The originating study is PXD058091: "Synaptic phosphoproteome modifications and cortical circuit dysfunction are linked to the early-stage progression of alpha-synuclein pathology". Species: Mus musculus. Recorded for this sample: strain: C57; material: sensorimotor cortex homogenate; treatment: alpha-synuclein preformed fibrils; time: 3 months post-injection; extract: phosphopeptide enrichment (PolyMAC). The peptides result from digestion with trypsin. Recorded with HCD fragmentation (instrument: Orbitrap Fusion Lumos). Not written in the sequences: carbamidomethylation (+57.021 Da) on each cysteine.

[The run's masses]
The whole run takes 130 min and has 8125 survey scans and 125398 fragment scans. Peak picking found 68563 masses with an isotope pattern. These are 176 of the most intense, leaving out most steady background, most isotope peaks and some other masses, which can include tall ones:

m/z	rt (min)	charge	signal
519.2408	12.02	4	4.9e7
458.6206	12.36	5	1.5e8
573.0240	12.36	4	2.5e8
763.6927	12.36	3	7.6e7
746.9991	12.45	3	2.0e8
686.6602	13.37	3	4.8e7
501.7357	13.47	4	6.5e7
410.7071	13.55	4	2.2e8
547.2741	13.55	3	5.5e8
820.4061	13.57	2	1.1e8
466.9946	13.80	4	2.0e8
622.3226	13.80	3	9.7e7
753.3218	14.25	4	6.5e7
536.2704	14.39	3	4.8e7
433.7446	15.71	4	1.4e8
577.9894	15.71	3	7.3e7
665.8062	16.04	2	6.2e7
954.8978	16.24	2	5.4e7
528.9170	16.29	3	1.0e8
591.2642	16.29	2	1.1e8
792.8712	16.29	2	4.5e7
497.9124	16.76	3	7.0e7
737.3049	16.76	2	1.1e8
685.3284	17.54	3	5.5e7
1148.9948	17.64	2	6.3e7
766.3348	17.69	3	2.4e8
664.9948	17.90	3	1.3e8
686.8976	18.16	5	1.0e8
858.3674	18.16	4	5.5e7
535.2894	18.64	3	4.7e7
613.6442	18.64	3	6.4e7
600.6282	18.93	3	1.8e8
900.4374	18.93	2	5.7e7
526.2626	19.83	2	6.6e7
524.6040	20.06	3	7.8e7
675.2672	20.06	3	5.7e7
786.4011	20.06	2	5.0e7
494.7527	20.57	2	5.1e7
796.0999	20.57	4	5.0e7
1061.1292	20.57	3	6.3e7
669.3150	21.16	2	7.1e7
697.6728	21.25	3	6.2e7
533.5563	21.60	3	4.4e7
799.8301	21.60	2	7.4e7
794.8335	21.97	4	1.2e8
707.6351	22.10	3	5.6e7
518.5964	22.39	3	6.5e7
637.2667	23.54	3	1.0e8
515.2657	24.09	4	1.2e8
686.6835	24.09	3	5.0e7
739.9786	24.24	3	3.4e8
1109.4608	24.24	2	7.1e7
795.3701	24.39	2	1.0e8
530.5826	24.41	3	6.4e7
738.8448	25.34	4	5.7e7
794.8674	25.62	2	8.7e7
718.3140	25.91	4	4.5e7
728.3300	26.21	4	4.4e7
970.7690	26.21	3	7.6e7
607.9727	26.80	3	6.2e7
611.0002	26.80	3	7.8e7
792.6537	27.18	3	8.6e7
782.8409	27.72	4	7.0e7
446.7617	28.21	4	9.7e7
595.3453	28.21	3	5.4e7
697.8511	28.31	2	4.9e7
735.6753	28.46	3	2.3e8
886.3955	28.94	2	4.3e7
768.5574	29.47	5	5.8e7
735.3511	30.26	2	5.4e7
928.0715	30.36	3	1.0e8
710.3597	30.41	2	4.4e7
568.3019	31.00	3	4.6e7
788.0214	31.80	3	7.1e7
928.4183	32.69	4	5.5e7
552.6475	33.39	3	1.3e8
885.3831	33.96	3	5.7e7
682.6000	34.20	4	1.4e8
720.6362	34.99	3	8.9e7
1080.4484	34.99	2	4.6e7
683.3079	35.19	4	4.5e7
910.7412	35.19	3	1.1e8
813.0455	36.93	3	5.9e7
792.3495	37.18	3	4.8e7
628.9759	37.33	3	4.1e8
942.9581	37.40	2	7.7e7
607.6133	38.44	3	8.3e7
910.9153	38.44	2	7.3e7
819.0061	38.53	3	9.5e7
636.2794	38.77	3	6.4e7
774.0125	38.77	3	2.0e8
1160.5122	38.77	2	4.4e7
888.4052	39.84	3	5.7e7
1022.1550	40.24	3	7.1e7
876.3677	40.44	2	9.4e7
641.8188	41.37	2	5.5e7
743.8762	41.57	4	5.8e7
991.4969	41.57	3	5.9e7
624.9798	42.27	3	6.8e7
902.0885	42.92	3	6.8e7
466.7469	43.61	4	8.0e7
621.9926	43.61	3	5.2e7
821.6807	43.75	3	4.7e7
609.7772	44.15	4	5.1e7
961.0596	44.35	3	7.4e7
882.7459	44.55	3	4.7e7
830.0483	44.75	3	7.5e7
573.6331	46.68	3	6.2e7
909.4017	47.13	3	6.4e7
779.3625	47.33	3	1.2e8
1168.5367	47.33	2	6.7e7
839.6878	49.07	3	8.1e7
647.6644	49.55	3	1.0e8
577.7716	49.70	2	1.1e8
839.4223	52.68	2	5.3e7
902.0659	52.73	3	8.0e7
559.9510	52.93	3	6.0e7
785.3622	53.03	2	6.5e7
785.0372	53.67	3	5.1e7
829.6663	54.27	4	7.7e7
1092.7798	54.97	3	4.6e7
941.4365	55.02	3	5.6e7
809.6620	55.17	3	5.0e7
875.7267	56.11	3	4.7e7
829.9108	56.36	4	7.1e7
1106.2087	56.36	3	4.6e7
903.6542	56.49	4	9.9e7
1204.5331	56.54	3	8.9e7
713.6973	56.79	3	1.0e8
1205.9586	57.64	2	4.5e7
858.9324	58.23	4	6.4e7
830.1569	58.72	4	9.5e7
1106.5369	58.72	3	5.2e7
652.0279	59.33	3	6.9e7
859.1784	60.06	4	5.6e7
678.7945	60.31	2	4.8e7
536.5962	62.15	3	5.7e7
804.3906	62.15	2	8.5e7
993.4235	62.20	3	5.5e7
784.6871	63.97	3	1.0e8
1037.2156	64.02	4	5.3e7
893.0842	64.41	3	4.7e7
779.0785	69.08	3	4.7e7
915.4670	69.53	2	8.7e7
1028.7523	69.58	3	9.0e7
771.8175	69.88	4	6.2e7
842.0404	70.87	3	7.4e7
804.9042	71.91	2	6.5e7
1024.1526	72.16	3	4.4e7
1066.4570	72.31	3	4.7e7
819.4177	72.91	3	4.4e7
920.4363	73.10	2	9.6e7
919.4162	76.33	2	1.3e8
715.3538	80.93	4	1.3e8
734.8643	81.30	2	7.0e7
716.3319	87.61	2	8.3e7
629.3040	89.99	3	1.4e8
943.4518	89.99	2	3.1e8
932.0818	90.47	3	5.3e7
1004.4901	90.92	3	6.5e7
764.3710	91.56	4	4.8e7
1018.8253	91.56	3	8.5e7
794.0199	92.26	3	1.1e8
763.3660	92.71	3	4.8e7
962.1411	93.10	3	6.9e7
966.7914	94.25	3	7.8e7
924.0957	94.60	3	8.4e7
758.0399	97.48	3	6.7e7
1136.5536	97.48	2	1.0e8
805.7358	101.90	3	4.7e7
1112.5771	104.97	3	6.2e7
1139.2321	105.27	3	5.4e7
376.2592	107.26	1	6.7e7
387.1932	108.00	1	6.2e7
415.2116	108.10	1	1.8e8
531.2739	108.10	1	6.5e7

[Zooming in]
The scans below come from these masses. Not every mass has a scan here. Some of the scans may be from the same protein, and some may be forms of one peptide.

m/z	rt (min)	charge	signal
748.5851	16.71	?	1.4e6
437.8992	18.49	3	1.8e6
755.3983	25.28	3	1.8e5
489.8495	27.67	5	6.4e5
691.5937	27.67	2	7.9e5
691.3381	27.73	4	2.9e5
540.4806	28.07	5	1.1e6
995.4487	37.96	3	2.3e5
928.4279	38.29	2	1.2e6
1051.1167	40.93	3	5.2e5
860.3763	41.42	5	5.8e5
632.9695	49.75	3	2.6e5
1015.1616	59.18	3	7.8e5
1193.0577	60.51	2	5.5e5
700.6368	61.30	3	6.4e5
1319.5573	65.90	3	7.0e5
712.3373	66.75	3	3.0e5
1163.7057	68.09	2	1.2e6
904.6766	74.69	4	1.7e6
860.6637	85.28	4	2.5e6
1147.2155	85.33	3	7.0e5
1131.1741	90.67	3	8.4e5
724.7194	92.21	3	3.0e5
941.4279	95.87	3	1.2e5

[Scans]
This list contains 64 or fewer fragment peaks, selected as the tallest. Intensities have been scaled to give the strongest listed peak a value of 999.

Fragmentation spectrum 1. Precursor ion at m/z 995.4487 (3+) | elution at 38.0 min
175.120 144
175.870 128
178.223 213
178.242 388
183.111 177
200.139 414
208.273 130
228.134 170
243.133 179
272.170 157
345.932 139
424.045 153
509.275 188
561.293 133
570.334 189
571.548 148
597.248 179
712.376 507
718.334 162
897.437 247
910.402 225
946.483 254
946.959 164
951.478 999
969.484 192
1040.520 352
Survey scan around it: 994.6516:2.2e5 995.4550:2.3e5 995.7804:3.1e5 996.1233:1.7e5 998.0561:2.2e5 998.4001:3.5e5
Proposed peptide: QVLEGQSQVVEDAS[Phospho]PCHAQEPQSQPR
P(correct): 45%
Other candidates: QVLEGQS[Phospho]QVVEDASPCHAQEPQSQPR, probability 10%
Positional isomers that this scan does not fully resolve.
Fragments explained for the leading candidate: 951.48: b9-H2O, 712.38: y6, 200.14: a2, 1040.52: y9, 969.48: b9, 509.28: b5-H2O, 243.13: int LE, 228.13: b2, 272.17: y2, 175.12: y1

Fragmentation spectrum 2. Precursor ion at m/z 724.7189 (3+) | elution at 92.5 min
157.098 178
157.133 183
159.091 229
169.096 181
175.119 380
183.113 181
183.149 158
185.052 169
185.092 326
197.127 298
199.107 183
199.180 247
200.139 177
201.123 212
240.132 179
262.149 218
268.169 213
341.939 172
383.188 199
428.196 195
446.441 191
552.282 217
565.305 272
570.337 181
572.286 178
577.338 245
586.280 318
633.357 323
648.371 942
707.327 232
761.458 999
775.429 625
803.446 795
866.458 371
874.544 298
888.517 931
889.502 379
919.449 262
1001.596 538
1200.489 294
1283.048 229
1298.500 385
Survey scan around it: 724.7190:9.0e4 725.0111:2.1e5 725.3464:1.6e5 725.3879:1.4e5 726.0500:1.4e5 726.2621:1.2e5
Proposed peptide: KASS[Phospho]LPPTTAHILSALLESR
P(correct): 55%
Other candidates: KAS[Phospho]SLPPTTAHILSALLESR, probability 35%
Positional isomers that this scan does not fully resolve.
Fragments explained for the leading candidate: 888.52: y8, 803.45: y15^2, 775.43: y7, 1001.60: y9, 175.12: y1, 586.28: b11^2, 262.15: y2, 183.11: b2-NH3, 200.14: b2

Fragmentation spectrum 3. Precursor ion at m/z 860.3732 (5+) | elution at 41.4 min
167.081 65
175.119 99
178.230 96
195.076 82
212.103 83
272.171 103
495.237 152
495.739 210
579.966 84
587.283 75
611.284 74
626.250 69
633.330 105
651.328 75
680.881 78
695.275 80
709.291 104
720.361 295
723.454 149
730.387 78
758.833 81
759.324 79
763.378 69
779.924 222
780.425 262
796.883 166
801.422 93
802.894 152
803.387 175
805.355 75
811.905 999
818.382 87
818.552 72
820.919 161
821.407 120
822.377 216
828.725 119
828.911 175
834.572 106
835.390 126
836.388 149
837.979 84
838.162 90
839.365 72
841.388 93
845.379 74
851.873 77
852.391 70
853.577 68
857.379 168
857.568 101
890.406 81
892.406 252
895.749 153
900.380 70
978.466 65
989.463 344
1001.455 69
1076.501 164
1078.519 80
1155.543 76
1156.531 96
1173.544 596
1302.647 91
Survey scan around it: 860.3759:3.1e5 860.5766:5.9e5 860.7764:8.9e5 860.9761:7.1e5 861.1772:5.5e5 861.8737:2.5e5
Proposed peptide: NPGS[Phospho]TNHIPFHEDSPCGSQN[Deamidated]SSEHSVIKPSPGDSSGNLSR
P(correct): 50%
Other candidates: NPGSTNHIPFHEDS[Phospho]PCGSQNSSEHSVIKPSPGDSSGNLSR selected as M+1, probability 10%; NPGS[Phospho]TN[Deamidated]HIPFHEDSPCGSQNSSEHSVIKPSPGDSSGNLSR, probability 5%; NPGS[Phospho]TNHIPFHEDSPCGSQNSSEHSVIKPSPGDSSGNLSR selected as M+1, probability 5%
Fragments explained for the leading candidate: 1173.54: y12, 989.46: y10, 720.36: y7, 892.41: y9, 803.39: b8-H3PO4, 1076.50: y11, 895.75: y26^3, 495.24: y10^2, 835.39: y8, 633.33: y6, 175.12: y1, 1156.53: y12-NH3, 579.97: y17^3, 212.10: b2, 195.08: b2-NH3, 1078.52: y21^2, 1155.54: y12-H2O, 651.33: y13^2, 587.28: y12^2

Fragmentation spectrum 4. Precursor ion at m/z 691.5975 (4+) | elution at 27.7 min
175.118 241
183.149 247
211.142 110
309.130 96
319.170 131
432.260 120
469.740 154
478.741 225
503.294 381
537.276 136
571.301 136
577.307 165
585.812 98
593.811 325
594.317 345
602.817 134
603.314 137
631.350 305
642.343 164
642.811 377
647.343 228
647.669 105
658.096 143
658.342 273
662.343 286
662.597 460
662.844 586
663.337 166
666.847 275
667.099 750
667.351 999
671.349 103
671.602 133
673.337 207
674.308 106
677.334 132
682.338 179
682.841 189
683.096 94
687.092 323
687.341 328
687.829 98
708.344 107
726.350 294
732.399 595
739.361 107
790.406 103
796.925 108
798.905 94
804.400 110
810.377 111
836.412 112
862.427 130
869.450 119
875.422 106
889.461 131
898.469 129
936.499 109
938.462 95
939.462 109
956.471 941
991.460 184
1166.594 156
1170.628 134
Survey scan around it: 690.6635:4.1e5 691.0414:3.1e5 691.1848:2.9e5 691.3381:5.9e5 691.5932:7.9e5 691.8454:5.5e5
Proposed peptide: EKDRQS[Phospho]PLHGNHITISHTQAIGSR selected as M+1
P(correct): 98%
Other candidates: none found
Peaks accounted for: 667.35: prec-H3PO4^4 2nd isotope, 667.10: prec-H3PO4^4 isotope, 732.40: y7, 503.29: y5, 687.34: prec-NH3^4 isotope, 687.09: prec-NH3^4, 631.35: y6, 726.35: b6-H3PO4, 666.85: prec-H3PO4^4, 175.12: y1, 478.74: y9^2, 577.31: y11-NH3^2, 469.74: y9-H2O^2, 537.28: b9-H3PO4^2, 1170.63: y11, 319.17: y3, 898.47: b16-H3PO4^2, 432.26: y4, 869.45: y8, 939.46: y9-NH3, 936.50: b8-H3PO4, 585.81: y11^2, 309.13: int HGN, 938.46: y9-H2O

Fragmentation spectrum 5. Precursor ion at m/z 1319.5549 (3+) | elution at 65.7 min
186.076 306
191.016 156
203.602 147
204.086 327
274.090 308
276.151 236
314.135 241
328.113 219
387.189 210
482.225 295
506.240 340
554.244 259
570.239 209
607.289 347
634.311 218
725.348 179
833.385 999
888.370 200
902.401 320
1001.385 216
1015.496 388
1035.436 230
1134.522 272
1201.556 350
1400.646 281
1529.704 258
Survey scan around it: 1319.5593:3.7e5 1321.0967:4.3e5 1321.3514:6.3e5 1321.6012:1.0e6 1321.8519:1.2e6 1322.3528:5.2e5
Proposed peptide: APSPEPPTEEVAAETNST[Phospho]PDDLEAQDALS[Phospho]PETTEEK selected as M+1
P(correct): 55%
Other candidates: APSPEPPTEEVAAETNS[Phospho]TPDDLEAQDALS[Phospho]PETTEEK selected as M+1, probability 20%; APSPEPPTEEVAAET[Phospho]NSTPDDLEAQDALS[Phospho]PETTEEK selected as M+1, probability 10%
Positional isomers that this scan does not fully resolve.
Fragments explained for the leading candidate: 833.39: y7, 1015.50: y9-H3PO4, 1201.56: y11-H3PO4, 607.29: y5, 506.24: y4, 902.40: y8-H3PO4, 482.23: b5, 1400.65: y13-H3PO4, 1134.52: b11, 554.24: int PPTEE, 1529.70: y14-H3PO4, 314.14: int SPE, 276.15: y2, 1035.44: b10, 328.11: int PDD, 387.19: y3-H2O, 570.24: int PDDLE

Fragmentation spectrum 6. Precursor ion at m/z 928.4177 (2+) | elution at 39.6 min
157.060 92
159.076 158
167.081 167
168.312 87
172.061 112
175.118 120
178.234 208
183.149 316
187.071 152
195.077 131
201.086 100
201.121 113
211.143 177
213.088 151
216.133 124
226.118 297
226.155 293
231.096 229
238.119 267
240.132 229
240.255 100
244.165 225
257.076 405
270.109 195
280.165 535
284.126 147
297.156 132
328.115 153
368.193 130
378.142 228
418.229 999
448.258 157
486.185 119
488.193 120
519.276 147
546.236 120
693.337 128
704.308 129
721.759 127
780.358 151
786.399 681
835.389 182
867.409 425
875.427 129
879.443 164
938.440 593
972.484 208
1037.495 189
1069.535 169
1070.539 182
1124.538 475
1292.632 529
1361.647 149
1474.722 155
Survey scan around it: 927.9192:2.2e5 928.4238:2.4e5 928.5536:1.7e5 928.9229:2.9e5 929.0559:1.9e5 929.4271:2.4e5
Proposed peptide: DAPIS[Phospho]PASVASSSSTPSSK
P(correct): 99%
Other candidates: none found
Peaks accounted for: 418.23: y4, 786.40: y17-H3PO4^2, 938.44: y10, 1292.63: y14, 1124.54: y12, 867.41: y9, 183.15: int PI-CO, 378.14: int PIS[Phospho], 1037.50: y11, 835.39: y17^2, 211.14: int PI, 879.44: prec-H3PO4^2, 159.08: a2, 1474.72: y16-H3PO4, 187.07: b2, 780.36: y8, 1361.65: y15-H3PO4, 284.13: b3, 519.28: y5, 693.34: y7, 216.13: y2-H2O

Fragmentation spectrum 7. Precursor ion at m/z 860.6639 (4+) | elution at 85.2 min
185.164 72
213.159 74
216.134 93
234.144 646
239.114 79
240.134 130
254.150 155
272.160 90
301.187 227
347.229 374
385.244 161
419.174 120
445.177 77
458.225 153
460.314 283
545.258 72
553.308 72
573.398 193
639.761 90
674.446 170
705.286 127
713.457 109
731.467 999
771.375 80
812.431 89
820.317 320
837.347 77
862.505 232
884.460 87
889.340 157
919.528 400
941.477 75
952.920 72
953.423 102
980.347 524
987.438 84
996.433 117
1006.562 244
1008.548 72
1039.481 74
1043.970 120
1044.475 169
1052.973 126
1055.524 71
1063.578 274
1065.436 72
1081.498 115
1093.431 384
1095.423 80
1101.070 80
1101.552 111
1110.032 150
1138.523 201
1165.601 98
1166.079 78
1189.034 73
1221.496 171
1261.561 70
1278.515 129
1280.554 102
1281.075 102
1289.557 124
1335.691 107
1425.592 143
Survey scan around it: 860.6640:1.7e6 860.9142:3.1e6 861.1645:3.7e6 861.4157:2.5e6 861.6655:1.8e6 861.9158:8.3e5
Proposed peptide: KEAESCDCLQGFQLTHSLGGGTGSGMGTLLISK
P(correct): 99%
Other candidates: none found
Peaks accounted for: 731.47: y7, 234.14: y2, 980.35: b8, 919.53: y9, 1093.43: b9, 347.23: y3, 820.32: b7, 460.31: y4, 1063.58: y11, 1006.56: y10, 862.51: y8, 301.19: a3, 1138.52: b21^2, 573.40: y5, 1221.50: b10, 674.45: y6, 1044.48: b18-NH3^2, 385.24: int GTLL, 254.15: int GTL-H2O, 458.23: b4, 1425.59: b12, 240.13: b2-H2O, 1278.52: b11, 705.29: b6, 1052.97: b18^2, 1289.56: b25^2, 1043.97: b18-H2O^2, 996.43: b17^2, 1081.50: b19^2, 1101.55: y23-NH3^2, 713.46: y7-H2O, 1335.69: y15, 953.42: b16^2 isotope, 1280.55: b25-H2O^2, 1281.08: b25-NH3^2, 1165.60: y24-NH3^2, 216.13: y2-H2O, 272.16: int GTL, 639.76: b11^2, 987.44: b17-H2O^2, 1101.07: y23-H2O^2, 239.11: int TH, 1189.03: b22^2, 1065.44: a9, 545.26: b5, 952.92: b16^2

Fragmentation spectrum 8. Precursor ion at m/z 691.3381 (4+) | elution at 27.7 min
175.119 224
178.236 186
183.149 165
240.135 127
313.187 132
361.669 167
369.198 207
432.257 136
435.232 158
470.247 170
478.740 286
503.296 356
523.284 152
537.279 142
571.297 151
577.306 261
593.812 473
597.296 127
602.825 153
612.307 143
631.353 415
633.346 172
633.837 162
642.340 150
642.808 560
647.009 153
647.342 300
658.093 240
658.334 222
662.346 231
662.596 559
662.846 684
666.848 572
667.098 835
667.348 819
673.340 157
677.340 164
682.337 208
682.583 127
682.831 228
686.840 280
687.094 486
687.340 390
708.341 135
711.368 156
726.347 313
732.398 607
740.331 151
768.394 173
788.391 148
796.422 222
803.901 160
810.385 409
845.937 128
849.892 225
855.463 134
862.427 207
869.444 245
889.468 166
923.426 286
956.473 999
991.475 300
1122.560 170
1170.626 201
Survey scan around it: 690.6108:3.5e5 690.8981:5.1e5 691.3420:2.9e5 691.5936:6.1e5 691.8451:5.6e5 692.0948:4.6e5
Proposed peptide: EKDRQS[Phospho]PLHGNHITISHTQAIGSR
P(correct): 90%
Other candidates: none found
Peaks accounted for: 956.47: y9, 667.10: prec-H3PO4^4 isotope, 667.35: prec-H3PO4^4 2nd isotope, 732.40: y7, 666.85: prec-H3PO4^4, 687.09: prec-NH3^4, 631.35: y6, 687.34: prec-NH3^4 isotope, 503.30: y5, 726.35: b6-H3PO4, 647.34: y18^3 isotope, 478.74: y9^2, 686.84: prec-H2O^4, 577.31: y11-NH3^2, 869.44: y8, 175.12: y1, 796.42: y15^2, 1170.63: y11, 633.35: y12-H2O^2, 633.84: y12-NH3^2, 435.23: y8^2, 647.01: y18^3, 740.33: b12^2, 537.28: b9-H3PO4^2, 432.26: y4, 313.19: int QAI, 240.14: b2-H2O

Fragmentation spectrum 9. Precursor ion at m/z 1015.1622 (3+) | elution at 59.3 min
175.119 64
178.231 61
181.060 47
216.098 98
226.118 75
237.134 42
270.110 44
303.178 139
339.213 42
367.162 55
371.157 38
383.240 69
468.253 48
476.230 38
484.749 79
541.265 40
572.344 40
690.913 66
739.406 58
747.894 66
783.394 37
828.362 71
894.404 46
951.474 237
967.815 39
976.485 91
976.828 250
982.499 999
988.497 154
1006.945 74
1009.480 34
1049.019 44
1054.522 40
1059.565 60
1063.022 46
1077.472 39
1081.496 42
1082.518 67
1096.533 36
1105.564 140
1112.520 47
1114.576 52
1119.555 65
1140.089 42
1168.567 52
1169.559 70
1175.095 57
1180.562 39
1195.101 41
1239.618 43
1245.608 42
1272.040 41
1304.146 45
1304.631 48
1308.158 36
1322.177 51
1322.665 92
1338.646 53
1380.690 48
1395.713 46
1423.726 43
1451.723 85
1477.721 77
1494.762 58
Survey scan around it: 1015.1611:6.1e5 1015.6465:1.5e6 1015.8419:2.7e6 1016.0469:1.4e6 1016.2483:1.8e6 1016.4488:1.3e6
Proposed peptide: RLS[Phospho]EEACPGVLSVAPTVTQPPGREEQR
P(correct): 90%
Other candidates: none found
Peaks accounted for: 982.50: prec-H3PO4^3, 951.47: y8-NH3, 303.18: y2, 1451.72: b14-H3PO4, 484.75: y8^2, 1477.72: y13-NH3, 226.12: int QP, 828.36: b7-H3PO4, 747.89: y13^2, 175.12: y1, 1059.57: y20^2, 1494.76: y13, 1175.10: y22^2, 1338.65: y25-H3PO4^2, 1322.18: b25-H3PO4^2, 468.25: b4-H3PO4, 1380.69: b13-H3PO4, 1304.15: y24^2, 1239.62: y23^2, 1081.50: b10-H3PO4, 339.21: b3-H3PO4, 541.27: b10-H3PO4^2, 1180.56: y10-NH3, 476.23: y8-NH3^2, 783.39: y14^2, 1096.53: y9, 1009.48: prec-NH3^3

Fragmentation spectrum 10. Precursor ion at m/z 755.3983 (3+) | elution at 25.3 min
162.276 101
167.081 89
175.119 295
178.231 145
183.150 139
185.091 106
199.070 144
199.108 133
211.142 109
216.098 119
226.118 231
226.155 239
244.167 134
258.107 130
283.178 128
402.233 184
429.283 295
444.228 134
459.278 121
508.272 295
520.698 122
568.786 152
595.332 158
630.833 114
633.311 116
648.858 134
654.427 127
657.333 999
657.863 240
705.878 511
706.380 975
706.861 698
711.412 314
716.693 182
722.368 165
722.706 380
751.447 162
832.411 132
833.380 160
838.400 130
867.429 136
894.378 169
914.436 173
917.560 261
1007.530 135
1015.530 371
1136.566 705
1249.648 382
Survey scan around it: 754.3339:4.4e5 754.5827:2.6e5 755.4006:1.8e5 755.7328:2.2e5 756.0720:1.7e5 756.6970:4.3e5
Proposed peptide: ARPAQAPVSEELPPS[Phospho]PKPGKK
P(correct): 90%
Other candidates: none found
Peaks accounted for: 1136.57: b11, 1249.65: b12, 1015.53: y9, 429.28: y4, 508.27: y9^2, 917.56: y9-H3PO4, 595.33: b6, 568.79: b11^2, 1007.53: b10, 654.43: y6, 459.28: y9-H3PO4^2

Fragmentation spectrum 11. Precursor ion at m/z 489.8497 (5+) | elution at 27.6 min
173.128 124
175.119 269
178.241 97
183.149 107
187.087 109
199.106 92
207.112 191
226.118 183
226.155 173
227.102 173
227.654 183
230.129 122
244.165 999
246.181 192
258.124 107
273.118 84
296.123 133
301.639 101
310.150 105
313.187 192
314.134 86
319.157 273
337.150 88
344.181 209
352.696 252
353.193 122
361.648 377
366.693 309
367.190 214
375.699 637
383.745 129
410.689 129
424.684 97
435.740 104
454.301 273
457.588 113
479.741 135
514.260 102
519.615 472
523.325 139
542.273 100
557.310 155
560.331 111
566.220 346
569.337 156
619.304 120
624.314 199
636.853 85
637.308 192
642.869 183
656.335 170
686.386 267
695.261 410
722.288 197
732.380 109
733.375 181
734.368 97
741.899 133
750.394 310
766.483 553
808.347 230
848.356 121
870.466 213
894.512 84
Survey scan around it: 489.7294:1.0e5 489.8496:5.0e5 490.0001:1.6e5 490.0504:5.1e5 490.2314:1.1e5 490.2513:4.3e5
Proposed peptide: KGGHSS[Phospho]TLPESFENKPSKPIPK
P(correct): 45%
Other candidates: KGGHS[Phospho]STLPESFENKPSKPIPK, probability 35%; KGGHSST[Phospho]LPESFENKPSKPIPK, probability 10%
Positional isomers that this scan does not fully resolve.
Fragments explained for the leading candidate: 244.17: y2, 375.70: b8-H3PO4^2, 766.48: y7, 750.39: b8-H3PO4, 454.30: y4, 319.16: b7-H3PO4^2, 686.39: y12^2, 637.31: b7-H3PO4, 313.19: int KPS, 642.87: y11^2, 226.12: b3-NH3, 227.65: y4^2, 226.16: y2-H2O, 569.34: y10^2, 523.33: int PSKPI, 741.90: y13-H2O^2, 296.12: int PES-H2O, 383.75: y7^2, 560.33: y10-H2O^2, 424.68: b8^2, 314.13: int PES

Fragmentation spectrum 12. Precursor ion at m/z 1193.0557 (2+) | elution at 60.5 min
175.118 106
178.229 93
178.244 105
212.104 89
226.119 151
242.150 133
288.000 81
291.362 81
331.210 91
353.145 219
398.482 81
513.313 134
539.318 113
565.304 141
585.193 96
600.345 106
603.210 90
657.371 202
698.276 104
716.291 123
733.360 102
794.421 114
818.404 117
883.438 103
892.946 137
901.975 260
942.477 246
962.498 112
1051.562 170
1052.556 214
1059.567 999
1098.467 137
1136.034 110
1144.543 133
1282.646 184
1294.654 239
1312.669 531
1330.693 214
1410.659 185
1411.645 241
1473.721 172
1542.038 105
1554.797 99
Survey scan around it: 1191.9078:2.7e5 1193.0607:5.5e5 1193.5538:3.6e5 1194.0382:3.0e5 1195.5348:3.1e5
Proposed peptide: EADMSSIQIPSS[Phospho]PPAHGSPQLR
P(correct): 85%
Other candidates: EADMSSIQIPS[Phospho]SPPAHGSPQLR, probability 5%
Positional isomers that this scan does not fully resolve.
Fragments explained for the leading candidate: 1059.57: y10, 1312.67: y13-H3PO4, 657.37: y6, 1410.66: y13, 513.31: y4, 716.29: b7-H2O, 794.42: y7, 962.50: y9, 600.35: y5, 175.12: y1, 603.21: b6-H2O

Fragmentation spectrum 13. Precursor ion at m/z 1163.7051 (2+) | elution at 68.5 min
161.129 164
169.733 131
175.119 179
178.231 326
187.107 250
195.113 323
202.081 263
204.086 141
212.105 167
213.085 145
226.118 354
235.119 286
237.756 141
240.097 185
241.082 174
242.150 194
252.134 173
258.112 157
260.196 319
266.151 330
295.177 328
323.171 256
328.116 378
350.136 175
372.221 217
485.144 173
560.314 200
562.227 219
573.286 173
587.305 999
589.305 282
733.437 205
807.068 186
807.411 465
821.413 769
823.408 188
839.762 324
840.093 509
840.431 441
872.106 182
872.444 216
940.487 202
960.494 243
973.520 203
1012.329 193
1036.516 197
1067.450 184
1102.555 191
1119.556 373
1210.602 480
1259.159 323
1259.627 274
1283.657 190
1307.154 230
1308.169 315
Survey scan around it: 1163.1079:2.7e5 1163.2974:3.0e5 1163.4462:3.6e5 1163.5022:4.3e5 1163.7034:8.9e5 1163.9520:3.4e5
Proposed peptide: not identified

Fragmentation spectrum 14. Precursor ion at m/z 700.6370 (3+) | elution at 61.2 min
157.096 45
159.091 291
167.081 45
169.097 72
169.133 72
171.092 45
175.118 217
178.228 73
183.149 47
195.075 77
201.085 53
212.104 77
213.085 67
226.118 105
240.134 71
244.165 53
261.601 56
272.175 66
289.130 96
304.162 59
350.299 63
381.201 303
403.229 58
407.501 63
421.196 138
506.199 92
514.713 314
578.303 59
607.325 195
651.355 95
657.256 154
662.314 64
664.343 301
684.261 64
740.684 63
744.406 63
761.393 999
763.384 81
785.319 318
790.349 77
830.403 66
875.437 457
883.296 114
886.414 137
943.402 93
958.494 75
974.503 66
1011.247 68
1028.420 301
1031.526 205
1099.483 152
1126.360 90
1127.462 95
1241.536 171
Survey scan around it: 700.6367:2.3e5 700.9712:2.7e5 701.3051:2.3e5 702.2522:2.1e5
Proposed peptide: S[Phospho]GSRN[Deamidated]GDQWGVNPGGFVER
P(correct): 90%
Other candidates: none found
Peaks accounted for: 761.39: y7, 875.44: y8, 785.32: b8-H3PO4, 514.71: b10-H3PO4^2, 381.20: y7^2, 1028.42: b10-H3PO4, 664.34: y6, 159.09: imm W, 175.12: y1, 1031.53: y10, 607.33: y5, 1241.54: b12-H3PO4, 657.26: b7-H3PO4, 886.41: y16-NH3^2, 883.30: b8, 212.10: int NP, 974.50: y9, 304.16: y2, 403.23: y3, 157.10: int GV

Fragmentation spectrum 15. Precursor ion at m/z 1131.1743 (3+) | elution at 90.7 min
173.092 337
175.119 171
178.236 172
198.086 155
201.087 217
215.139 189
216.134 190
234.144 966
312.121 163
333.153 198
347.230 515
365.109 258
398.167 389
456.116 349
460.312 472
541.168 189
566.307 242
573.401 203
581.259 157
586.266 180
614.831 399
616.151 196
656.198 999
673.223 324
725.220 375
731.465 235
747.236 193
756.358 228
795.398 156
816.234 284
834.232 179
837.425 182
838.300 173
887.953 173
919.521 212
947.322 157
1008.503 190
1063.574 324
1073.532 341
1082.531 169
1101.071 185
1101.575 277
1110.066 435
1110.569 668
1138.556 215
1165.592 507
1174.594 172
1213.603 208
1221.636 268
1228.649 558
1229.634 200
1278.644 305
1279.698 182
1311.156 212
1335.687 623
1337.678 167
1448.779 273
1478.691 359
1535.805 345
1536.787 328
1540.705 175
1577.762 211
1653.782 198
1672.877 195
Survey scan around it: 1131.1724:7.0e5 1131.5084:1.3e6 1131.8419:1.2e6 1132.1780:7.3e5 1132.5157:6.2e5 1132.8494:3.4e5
Against scan 7, this peptide measures about 48.13 Da lighter. The peaks in common include scan 7's y2, y3, y4, y5, y7, y9, y11 and y15.
Proposed peptide: EAES[Phospho]CDCLQGFQLTHSLGGGTGSGMGTLLISK
P(correct): 75%
Other candidates: EAESCDCLQGFQLT[Phospho]HSLGGGTGSGMGTLLISK, probability 20%
Positional isomers that this scan does not fully resolve.
Fragments explained for the leading candidate: 234.14: y2, 1110.57: y23^2 isotope, 1335.69: y15, 347.23: y3, 1165.59: y24-NH3^2, 460.31: y4, 1110.07: y23^2, 1535.81: y17, 173.09: a2, 1063.57: y11, 1101.58: y23-NH3^2, 1448.78: y16, 1221.64: y13, 731.47: y7, 201.09: b2, 919.52: y9, 573.40: y5, 333.15: int QGF, 1672.88: y18, 216.13: y2-H2O, 1101.07: y23-H2O^2, 834.23: b7-H3PO4, 312.12: b3-H2O, 947.32: b8-H3PO4

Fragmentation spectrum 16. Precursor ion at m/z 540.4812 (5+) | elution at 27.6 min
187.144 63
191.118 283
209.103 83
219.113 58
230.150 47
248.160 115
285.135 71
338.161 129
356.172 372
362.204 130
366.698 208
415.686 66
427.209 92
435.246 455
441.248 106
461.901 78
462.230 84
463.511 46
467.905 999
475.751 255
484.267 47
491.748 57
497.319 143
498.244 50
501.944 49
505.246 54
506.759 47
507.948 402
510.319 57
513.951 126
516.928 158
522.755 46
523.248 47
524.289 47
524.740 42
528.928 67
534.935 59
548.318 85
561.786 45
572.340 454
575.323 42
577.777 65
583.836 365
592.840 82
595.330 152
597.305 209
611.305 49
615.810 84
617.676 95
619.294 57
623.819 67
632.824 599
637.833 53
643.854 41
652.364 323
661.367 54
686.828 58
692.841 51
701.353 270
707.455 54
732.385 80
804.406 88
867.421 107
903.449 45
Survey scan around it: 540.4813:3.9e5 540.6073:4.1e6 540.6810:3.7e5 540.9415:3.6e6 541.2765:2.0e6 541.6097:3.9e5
Proposed peptide: KGGHS[Phospho]STLPESFENKPSKPIPKPR
P(correct): 20%
Other candidates: KGGHSST[Phospho]LPESFENKPSKPIPKPR, probability 15%; KGGHSS[Phospho]TLPESFENKPSKPIPKPR, probability 15%; KGGHSSTLPES[Phospho]FENKPSKPIPKPR, probability 10%
Positional isomers that this scan does not fully resolve.
Fragments explained for the leading candidate: 497.32: y4, 617.68: y16^3, 415.69: b8-H2O^2, 510.32: y9^2, 707.46: y6

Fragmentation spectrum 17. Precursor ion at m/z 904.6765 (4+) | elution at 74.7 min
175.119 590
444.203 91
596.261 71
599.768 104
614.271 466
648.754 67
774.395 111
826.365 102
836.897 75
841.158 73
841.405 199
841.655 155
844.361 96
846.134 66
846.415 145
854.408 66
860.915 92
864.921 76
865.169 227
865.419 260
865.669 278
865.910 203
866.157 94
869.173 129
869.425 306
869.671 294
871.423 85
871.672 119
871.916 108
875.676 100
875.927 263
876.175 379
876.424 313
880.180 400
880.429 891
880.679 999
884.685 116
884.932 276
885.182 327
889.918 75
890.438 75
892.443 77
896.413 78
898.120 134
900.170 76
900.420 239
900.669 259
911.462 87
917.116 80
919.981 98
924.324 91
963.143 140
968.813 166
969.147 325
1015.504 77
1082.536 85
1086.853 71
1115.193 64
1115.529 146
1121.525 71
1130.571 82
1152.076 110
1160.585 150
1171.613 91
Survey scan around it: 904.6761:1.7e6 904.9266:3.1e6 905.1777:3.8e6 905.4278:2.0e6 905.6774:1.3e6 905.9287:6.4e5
Proposed peptide: [Acetyl]-MNRTS[Phospho]PDSERPPASEPVWERPWSVEEIRR
P(correct): 70%
Other candidates: [Acetyl]-MNRT[Phospho]SPDSERPPASEPVWERPWSVEEIRR, probability 10%; [Acetyl]-MNRTSPDS[Phospho]ERPPASEPVWERPWSVEEIRR, probability 10%
Positional isomers that this scan does not fully resolve.
Fragments explained for the leading candidate: 880.68: prec-H3PO4^4 2nd isotope, 880.43: prec-H3PO4^4 isotope, 175.12: y1, 614.27: b5-H3PO4, 880.18: prec-H3PO4^4, 969.15: y24^3 isotope, 900.67: prec-NH3^4 isotope, 900.42: prec-NH3^4, 968.81: y24^3, 1160.59: y19^2, 898.12: y22^3, 1152.08: y19-NH3^2, 599.77: b10-H3PO4^2, 919.98: y14^2, 924.32: b7, 444.20: b3, 1171.61: y9, 911.46: y14-NH3^2, 900.17: prec-H2O^4, 648.75: b10^2

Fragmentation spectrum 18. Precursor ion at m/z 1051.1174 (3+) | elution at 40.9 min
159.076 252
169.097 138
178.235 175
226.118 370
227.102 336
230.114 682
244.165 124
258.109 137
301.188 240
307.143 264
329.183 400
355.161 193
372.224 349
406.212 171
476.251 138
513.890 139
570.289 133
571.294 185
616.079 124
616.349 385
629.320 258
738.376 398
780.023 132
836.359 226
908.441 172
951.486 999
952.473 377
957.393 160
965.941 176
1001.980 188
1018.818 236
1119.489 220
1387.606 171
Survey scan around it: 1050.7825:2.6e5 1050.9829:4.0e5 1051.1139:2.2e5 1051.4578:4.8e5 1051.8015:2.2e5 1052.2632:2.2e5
Proposed peptide: SAAVLEEHAQEDTAQETHLSS[Phospho]PAES[Phospho]PQK selected as M+1
P(correct): 60%
Other candidates: SAAVLEEHAQEDTAQETHLS[Phospho]SPAES[Phospho]PQK selected as M+1, probability 15%; SAAVLEEHAQEDTAQET[Phospho]HLSSPAES[Phospho]PQK selected as M+1, probability 10%
Positional isomers that this scan does not fully resolve.
Fragments explained for the leading candidate: 230.11: b3, 329.18: b4, 738.38: y7-H3PO4, 372.22: y3, 159.08: b2, 301.19: a4, 836.36: y7, 571.29: y5-H3PO4 isotope, 908.44: b9, 570.29: y5-H3PO4

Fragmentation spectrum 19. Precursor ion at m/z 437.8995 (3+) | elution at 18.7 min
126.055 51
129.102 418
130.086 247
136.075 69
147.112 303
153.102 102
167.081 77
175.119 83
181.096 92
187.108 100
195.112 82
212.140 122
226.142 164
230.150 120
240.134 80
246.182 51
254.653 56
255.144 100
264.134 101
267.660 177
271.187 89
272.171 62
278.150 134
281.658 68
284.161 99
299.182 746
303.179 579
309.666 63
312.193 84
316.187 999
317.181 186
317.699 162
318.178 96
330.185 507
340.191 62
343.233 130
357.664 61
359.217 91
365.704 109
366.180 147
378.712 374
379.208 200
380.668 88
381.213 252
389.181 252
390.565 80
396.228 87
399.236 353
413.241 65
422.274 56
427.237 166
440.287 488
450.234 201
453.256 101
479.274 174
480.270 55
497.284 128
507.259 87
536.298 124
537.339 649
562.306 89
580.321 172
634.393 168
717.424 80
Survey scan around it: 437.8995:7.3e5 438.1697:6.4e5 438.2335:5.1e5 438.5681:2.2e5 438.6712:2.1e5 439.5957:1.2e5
Proposed peptide: RAAPTT[Phospho]PPPPVK
P(correct): 98%
Other candidates: none found
Peaks accounted for: 299.18: b3, 537.34: y5, 440.29: y4, 129.10: y1-H2O, 147.11: y1, 130.09: y1-NH3, 379.21: b4-NH3, 479.27: b5-H2O, 580.32: b6-H3PO4, 634.39: y6, 317.70: y6^2, 343.23: y3, 497.28: b5, 359.22: y7-H3PO4^2, 271.19: a3, 507.26: y9^2, 717.42: y7-H3PO4, 240.13: int AAP, 422.27: y4-H2O, 246.18: y2

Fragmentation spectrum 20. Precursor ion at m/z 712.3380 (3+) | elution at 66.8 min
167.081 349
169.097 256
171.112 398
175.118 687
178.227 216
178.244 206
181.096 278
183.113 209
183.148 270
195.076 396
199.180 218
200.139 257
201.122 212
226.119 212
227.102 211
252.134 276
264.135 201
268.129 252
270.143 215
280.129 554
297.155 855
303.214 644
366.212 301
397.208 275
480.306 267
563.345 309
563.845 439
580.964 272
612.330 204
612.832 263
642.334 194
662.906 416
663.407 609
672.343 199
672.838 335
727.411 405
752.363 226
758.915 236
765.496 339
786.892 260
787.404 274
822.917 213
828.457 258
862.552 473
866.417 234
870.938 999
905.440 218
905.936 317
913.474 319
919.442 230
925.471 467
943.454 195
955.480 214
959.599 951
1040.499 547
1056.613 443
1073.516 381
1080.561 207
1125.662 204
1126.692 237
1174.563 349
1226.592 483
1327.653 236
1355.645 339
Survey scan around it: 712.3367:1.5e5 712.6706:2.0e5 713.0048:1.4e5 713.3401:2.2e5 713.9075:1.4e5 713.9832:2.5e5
Proposed peptide: S[Phospho]LNPALDGLTCGLTSHDKR
P(correct): 99%
Other candidates: none found
Peaks accounted for: 870.94: y16^2, 297.16: b3-H3PO4, 175.12: y1, 303.21: y2, 1073.52: y9, 1174.56: y10, 672.84: y12^2, 397.21: int PALD, 580.96: y16^3, 786.89: y14^2, 1327.65: y12-NH3, 919.44: y17-NH3^2, 183.11: b2-H3PO4, 642.33: y5

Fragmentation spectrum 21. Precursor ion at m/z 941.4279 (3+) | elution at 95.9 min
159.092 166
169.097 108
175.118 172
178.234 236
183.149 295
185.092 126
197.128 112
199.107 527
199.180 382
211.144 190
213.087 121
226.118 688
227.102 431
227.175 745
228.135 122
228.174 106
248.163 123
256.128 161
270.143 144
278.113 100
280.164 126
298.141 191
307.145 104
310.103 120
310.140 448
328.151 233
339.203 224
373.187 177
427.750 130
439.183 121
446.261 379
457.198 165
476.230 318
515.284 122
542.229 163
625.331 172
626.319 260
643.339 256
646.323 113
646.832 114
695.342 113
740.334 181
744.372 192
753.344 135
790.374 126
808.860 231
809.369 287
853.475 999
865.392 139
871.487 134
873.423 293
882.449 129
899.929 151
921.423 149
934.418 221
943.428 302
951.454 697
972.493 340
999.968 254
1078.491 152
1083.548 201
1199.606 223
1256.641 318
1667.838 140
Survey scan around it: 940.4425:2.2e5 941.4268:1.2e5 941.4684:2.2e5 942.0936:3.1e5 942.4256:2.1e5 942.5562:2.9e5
Proposed peptide: VPGPEDAAQARSGPGPAEPGS[Phospho]EDPPLSR selected as M+1
P(correct): 20%
Other candidates: VPGPEDAAQARS[Phospho]GPGPAEPGSEDPPLSR selected as M+1, probability 5%; VPGPEDAAQARSGPGPAEPGSEDPPLS[Phospho]R selected as M+1, probability 5%
Positional isomers that this scan does not fully resolve.
Fragments explained for the leading candidate: 943.43: y18^2, 934.42: y18-H2O^2, 744.37: b16^2, 175.12: y1, 1078.49: y21^2, 865.39: b9, 228.14: y4-NH3^2, 197.13: b2

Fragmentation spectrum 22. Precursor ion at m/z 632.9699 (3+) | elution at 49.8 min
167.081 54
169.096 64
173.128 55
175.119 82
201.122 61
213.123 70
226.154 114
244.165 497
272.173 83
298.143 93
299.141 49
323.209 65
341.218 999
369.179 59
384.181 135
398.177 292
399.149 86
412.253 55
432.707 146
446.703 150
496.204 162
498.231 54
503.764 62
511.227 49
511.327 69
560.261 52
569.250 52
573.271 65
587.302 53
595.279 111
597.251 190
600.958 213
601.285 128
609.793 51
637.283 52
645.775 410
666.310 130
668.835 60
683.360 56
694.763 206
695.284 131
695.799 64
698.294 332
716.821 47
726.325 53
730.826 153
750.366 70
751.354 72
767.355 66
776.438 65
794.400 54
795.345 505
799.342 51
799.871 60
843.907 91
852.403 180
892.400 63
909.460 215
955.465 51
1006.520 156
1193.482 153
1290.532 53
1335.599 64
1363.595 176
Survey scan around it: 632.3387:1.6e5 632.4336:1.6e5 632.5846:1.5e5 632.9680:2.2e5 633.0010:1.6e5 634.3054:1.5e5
Proposed peptide: ISVYYNEAT[Phospho]GGKYVPR
P(correct): 90%
Other candidates: none found
Peaks accounted for: 1363.60: b12, 272.17: y2, 175.12: y1, 750.37: y13-H3PO4^2, 776.44: y7, 1335.60: a12, 892.40: y15^2, 201.12: b2, 668.84: y12-H3PO4^2, 173.13: a2, 587.30: y11-H3PO4^2, 799.34: y13^2

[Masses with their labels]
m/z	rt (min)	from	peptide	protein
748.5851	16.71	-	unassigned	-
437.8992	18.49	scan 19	RAAPTT[Phospho]PPPPVK	Nckipsd
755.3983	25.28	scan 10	ARPAQAPVSEELPPS[Phospho]PKPGKK	Washc2
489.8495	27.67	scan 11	KGGHSS[Phospho]TLPESFENKPSKPIPK (site uncertain)	Anks1b
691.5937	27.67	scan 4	EKDRQS[Phospho]PLHGNHITISHTQAIGSR selected as M+1	Glcci1
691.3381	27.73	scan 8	EKDRQS[Phospho]PLHGNHITISHTQAIGSR	Glcci1
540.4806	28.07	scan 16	KGGHS[Phospho]STLPESFENKPSKPIPKPR (only a guess)	Anks1b, if the peptide is right
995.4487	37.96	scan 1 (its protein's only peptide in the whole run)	QVLEGQSQVVEDAS[Phospho]PCHAQEPQSQPR (only a guess)	Accs, if the peptide is right (rests on one peptide)
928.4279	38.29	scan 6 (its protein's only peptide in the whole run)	DAPIS[Phospho]PASVASSSSTPSSK	Tle4 (rests on one peptide)
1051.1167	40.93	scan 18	SAAVLEEHAQEDTAQETHLSS[Phospho]PAES[Phospho]PQK selected as M+1 (site uncertain)	Anks1b
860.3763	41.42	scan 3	NPGS[Phospho]TNHIPFHEDSPCGSQN[Deamidated]SSEHSVIKPSPGDSSGNLSR (uncertain)	Wdr47, if the peptide is right
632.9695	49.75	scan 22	ISVYYNEAT[Phospho]GGKYVPR	Tubb5
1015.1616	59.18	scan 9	RLS[Phospho]EEACPGVLSVAPTVTQPPGREEQR	Akap1
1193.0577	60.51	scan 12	EADMSSIQIPSS[Phospho]PPAHGSPQLR (site uncertain)	Ppp6r1
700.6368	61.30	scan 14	S[Phospho]GSRN[Deamidated]GDQWGVNPGGFVER	Anks1b
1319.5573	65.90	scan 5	APSPEPPTEEVAAETNST[Phospho]PDDLEAQDALS[Phospho]PETTEEK selected as M+1 (site uncertain)	Nckipsd
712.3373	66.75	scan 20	S[Phospho]LNPALDGLTCGLTSHDKR	Wdr47
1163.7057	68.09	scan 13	unassigned	-
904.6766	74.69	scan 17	[Acetyl]-MNRTS[Phospho]PDSERPPASEPVWERPWSVEEIRR (site uncertain)	Washc2
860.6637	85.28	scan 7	KEAESCDCLQGFQLTHSLGGGTGSGMGTLLISK	Tubb5 (or a close relative)
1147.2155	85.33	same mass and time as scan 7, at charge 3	KEAESCDCLQGFQLTHSLGGGTGSGMGTLLISK	Tubb5 (or a close relative)
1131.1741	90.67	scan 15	EAES[Phospho]CDCLQGFQLTHSLGGGTGSGMGTLLISK (site uncertain)	Tubb5 (or a close relative)
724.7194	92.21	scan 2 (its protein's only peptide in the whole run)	KASS[Phospho]LPPTTAHILSALLESR (site uncertain)	Pde11a (rests on one peptide)
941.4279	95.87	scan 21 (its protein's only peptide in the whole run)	VPGPEDAAQARSGPGPAEPGS[Phospho]EDPPLSR selected as M+1 (only a guess)	Egln1, if the peptide is right (rests on one peptide)

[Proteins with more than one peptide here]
- Scans 5 and 19: 2 peptides of NCK-interacting protein with SH3 domain (Nckipsd, Q9ESJ4). These scans cover residues 169-180 and 258-293 of its 714 residues.
- Scans 7, 15 and 22: 3 peptides of Tubulin beta-5 chain (Tubb5, P99024). These scans cover residues 47-62 and 122-154 of its 444 residues. 2 of the peptides could also come from a close relative.
- Scans 10 and 17: 2 peptides of WASH complex subunit 2 (Washc2, Q6PGL7). These scans cover residues 1-29 and 374-394 of its 1334 residues.
- Scans 11, 14 and 18: 3 peptides of Ankyrin repeat and sterile alpha motif domain-containing protein 1B (Anks1b, Q8BIZ1). These scans cover residues 291-318, 694-712 and 1193-1214 of its 1259 residues. Scan 16 may belong here too.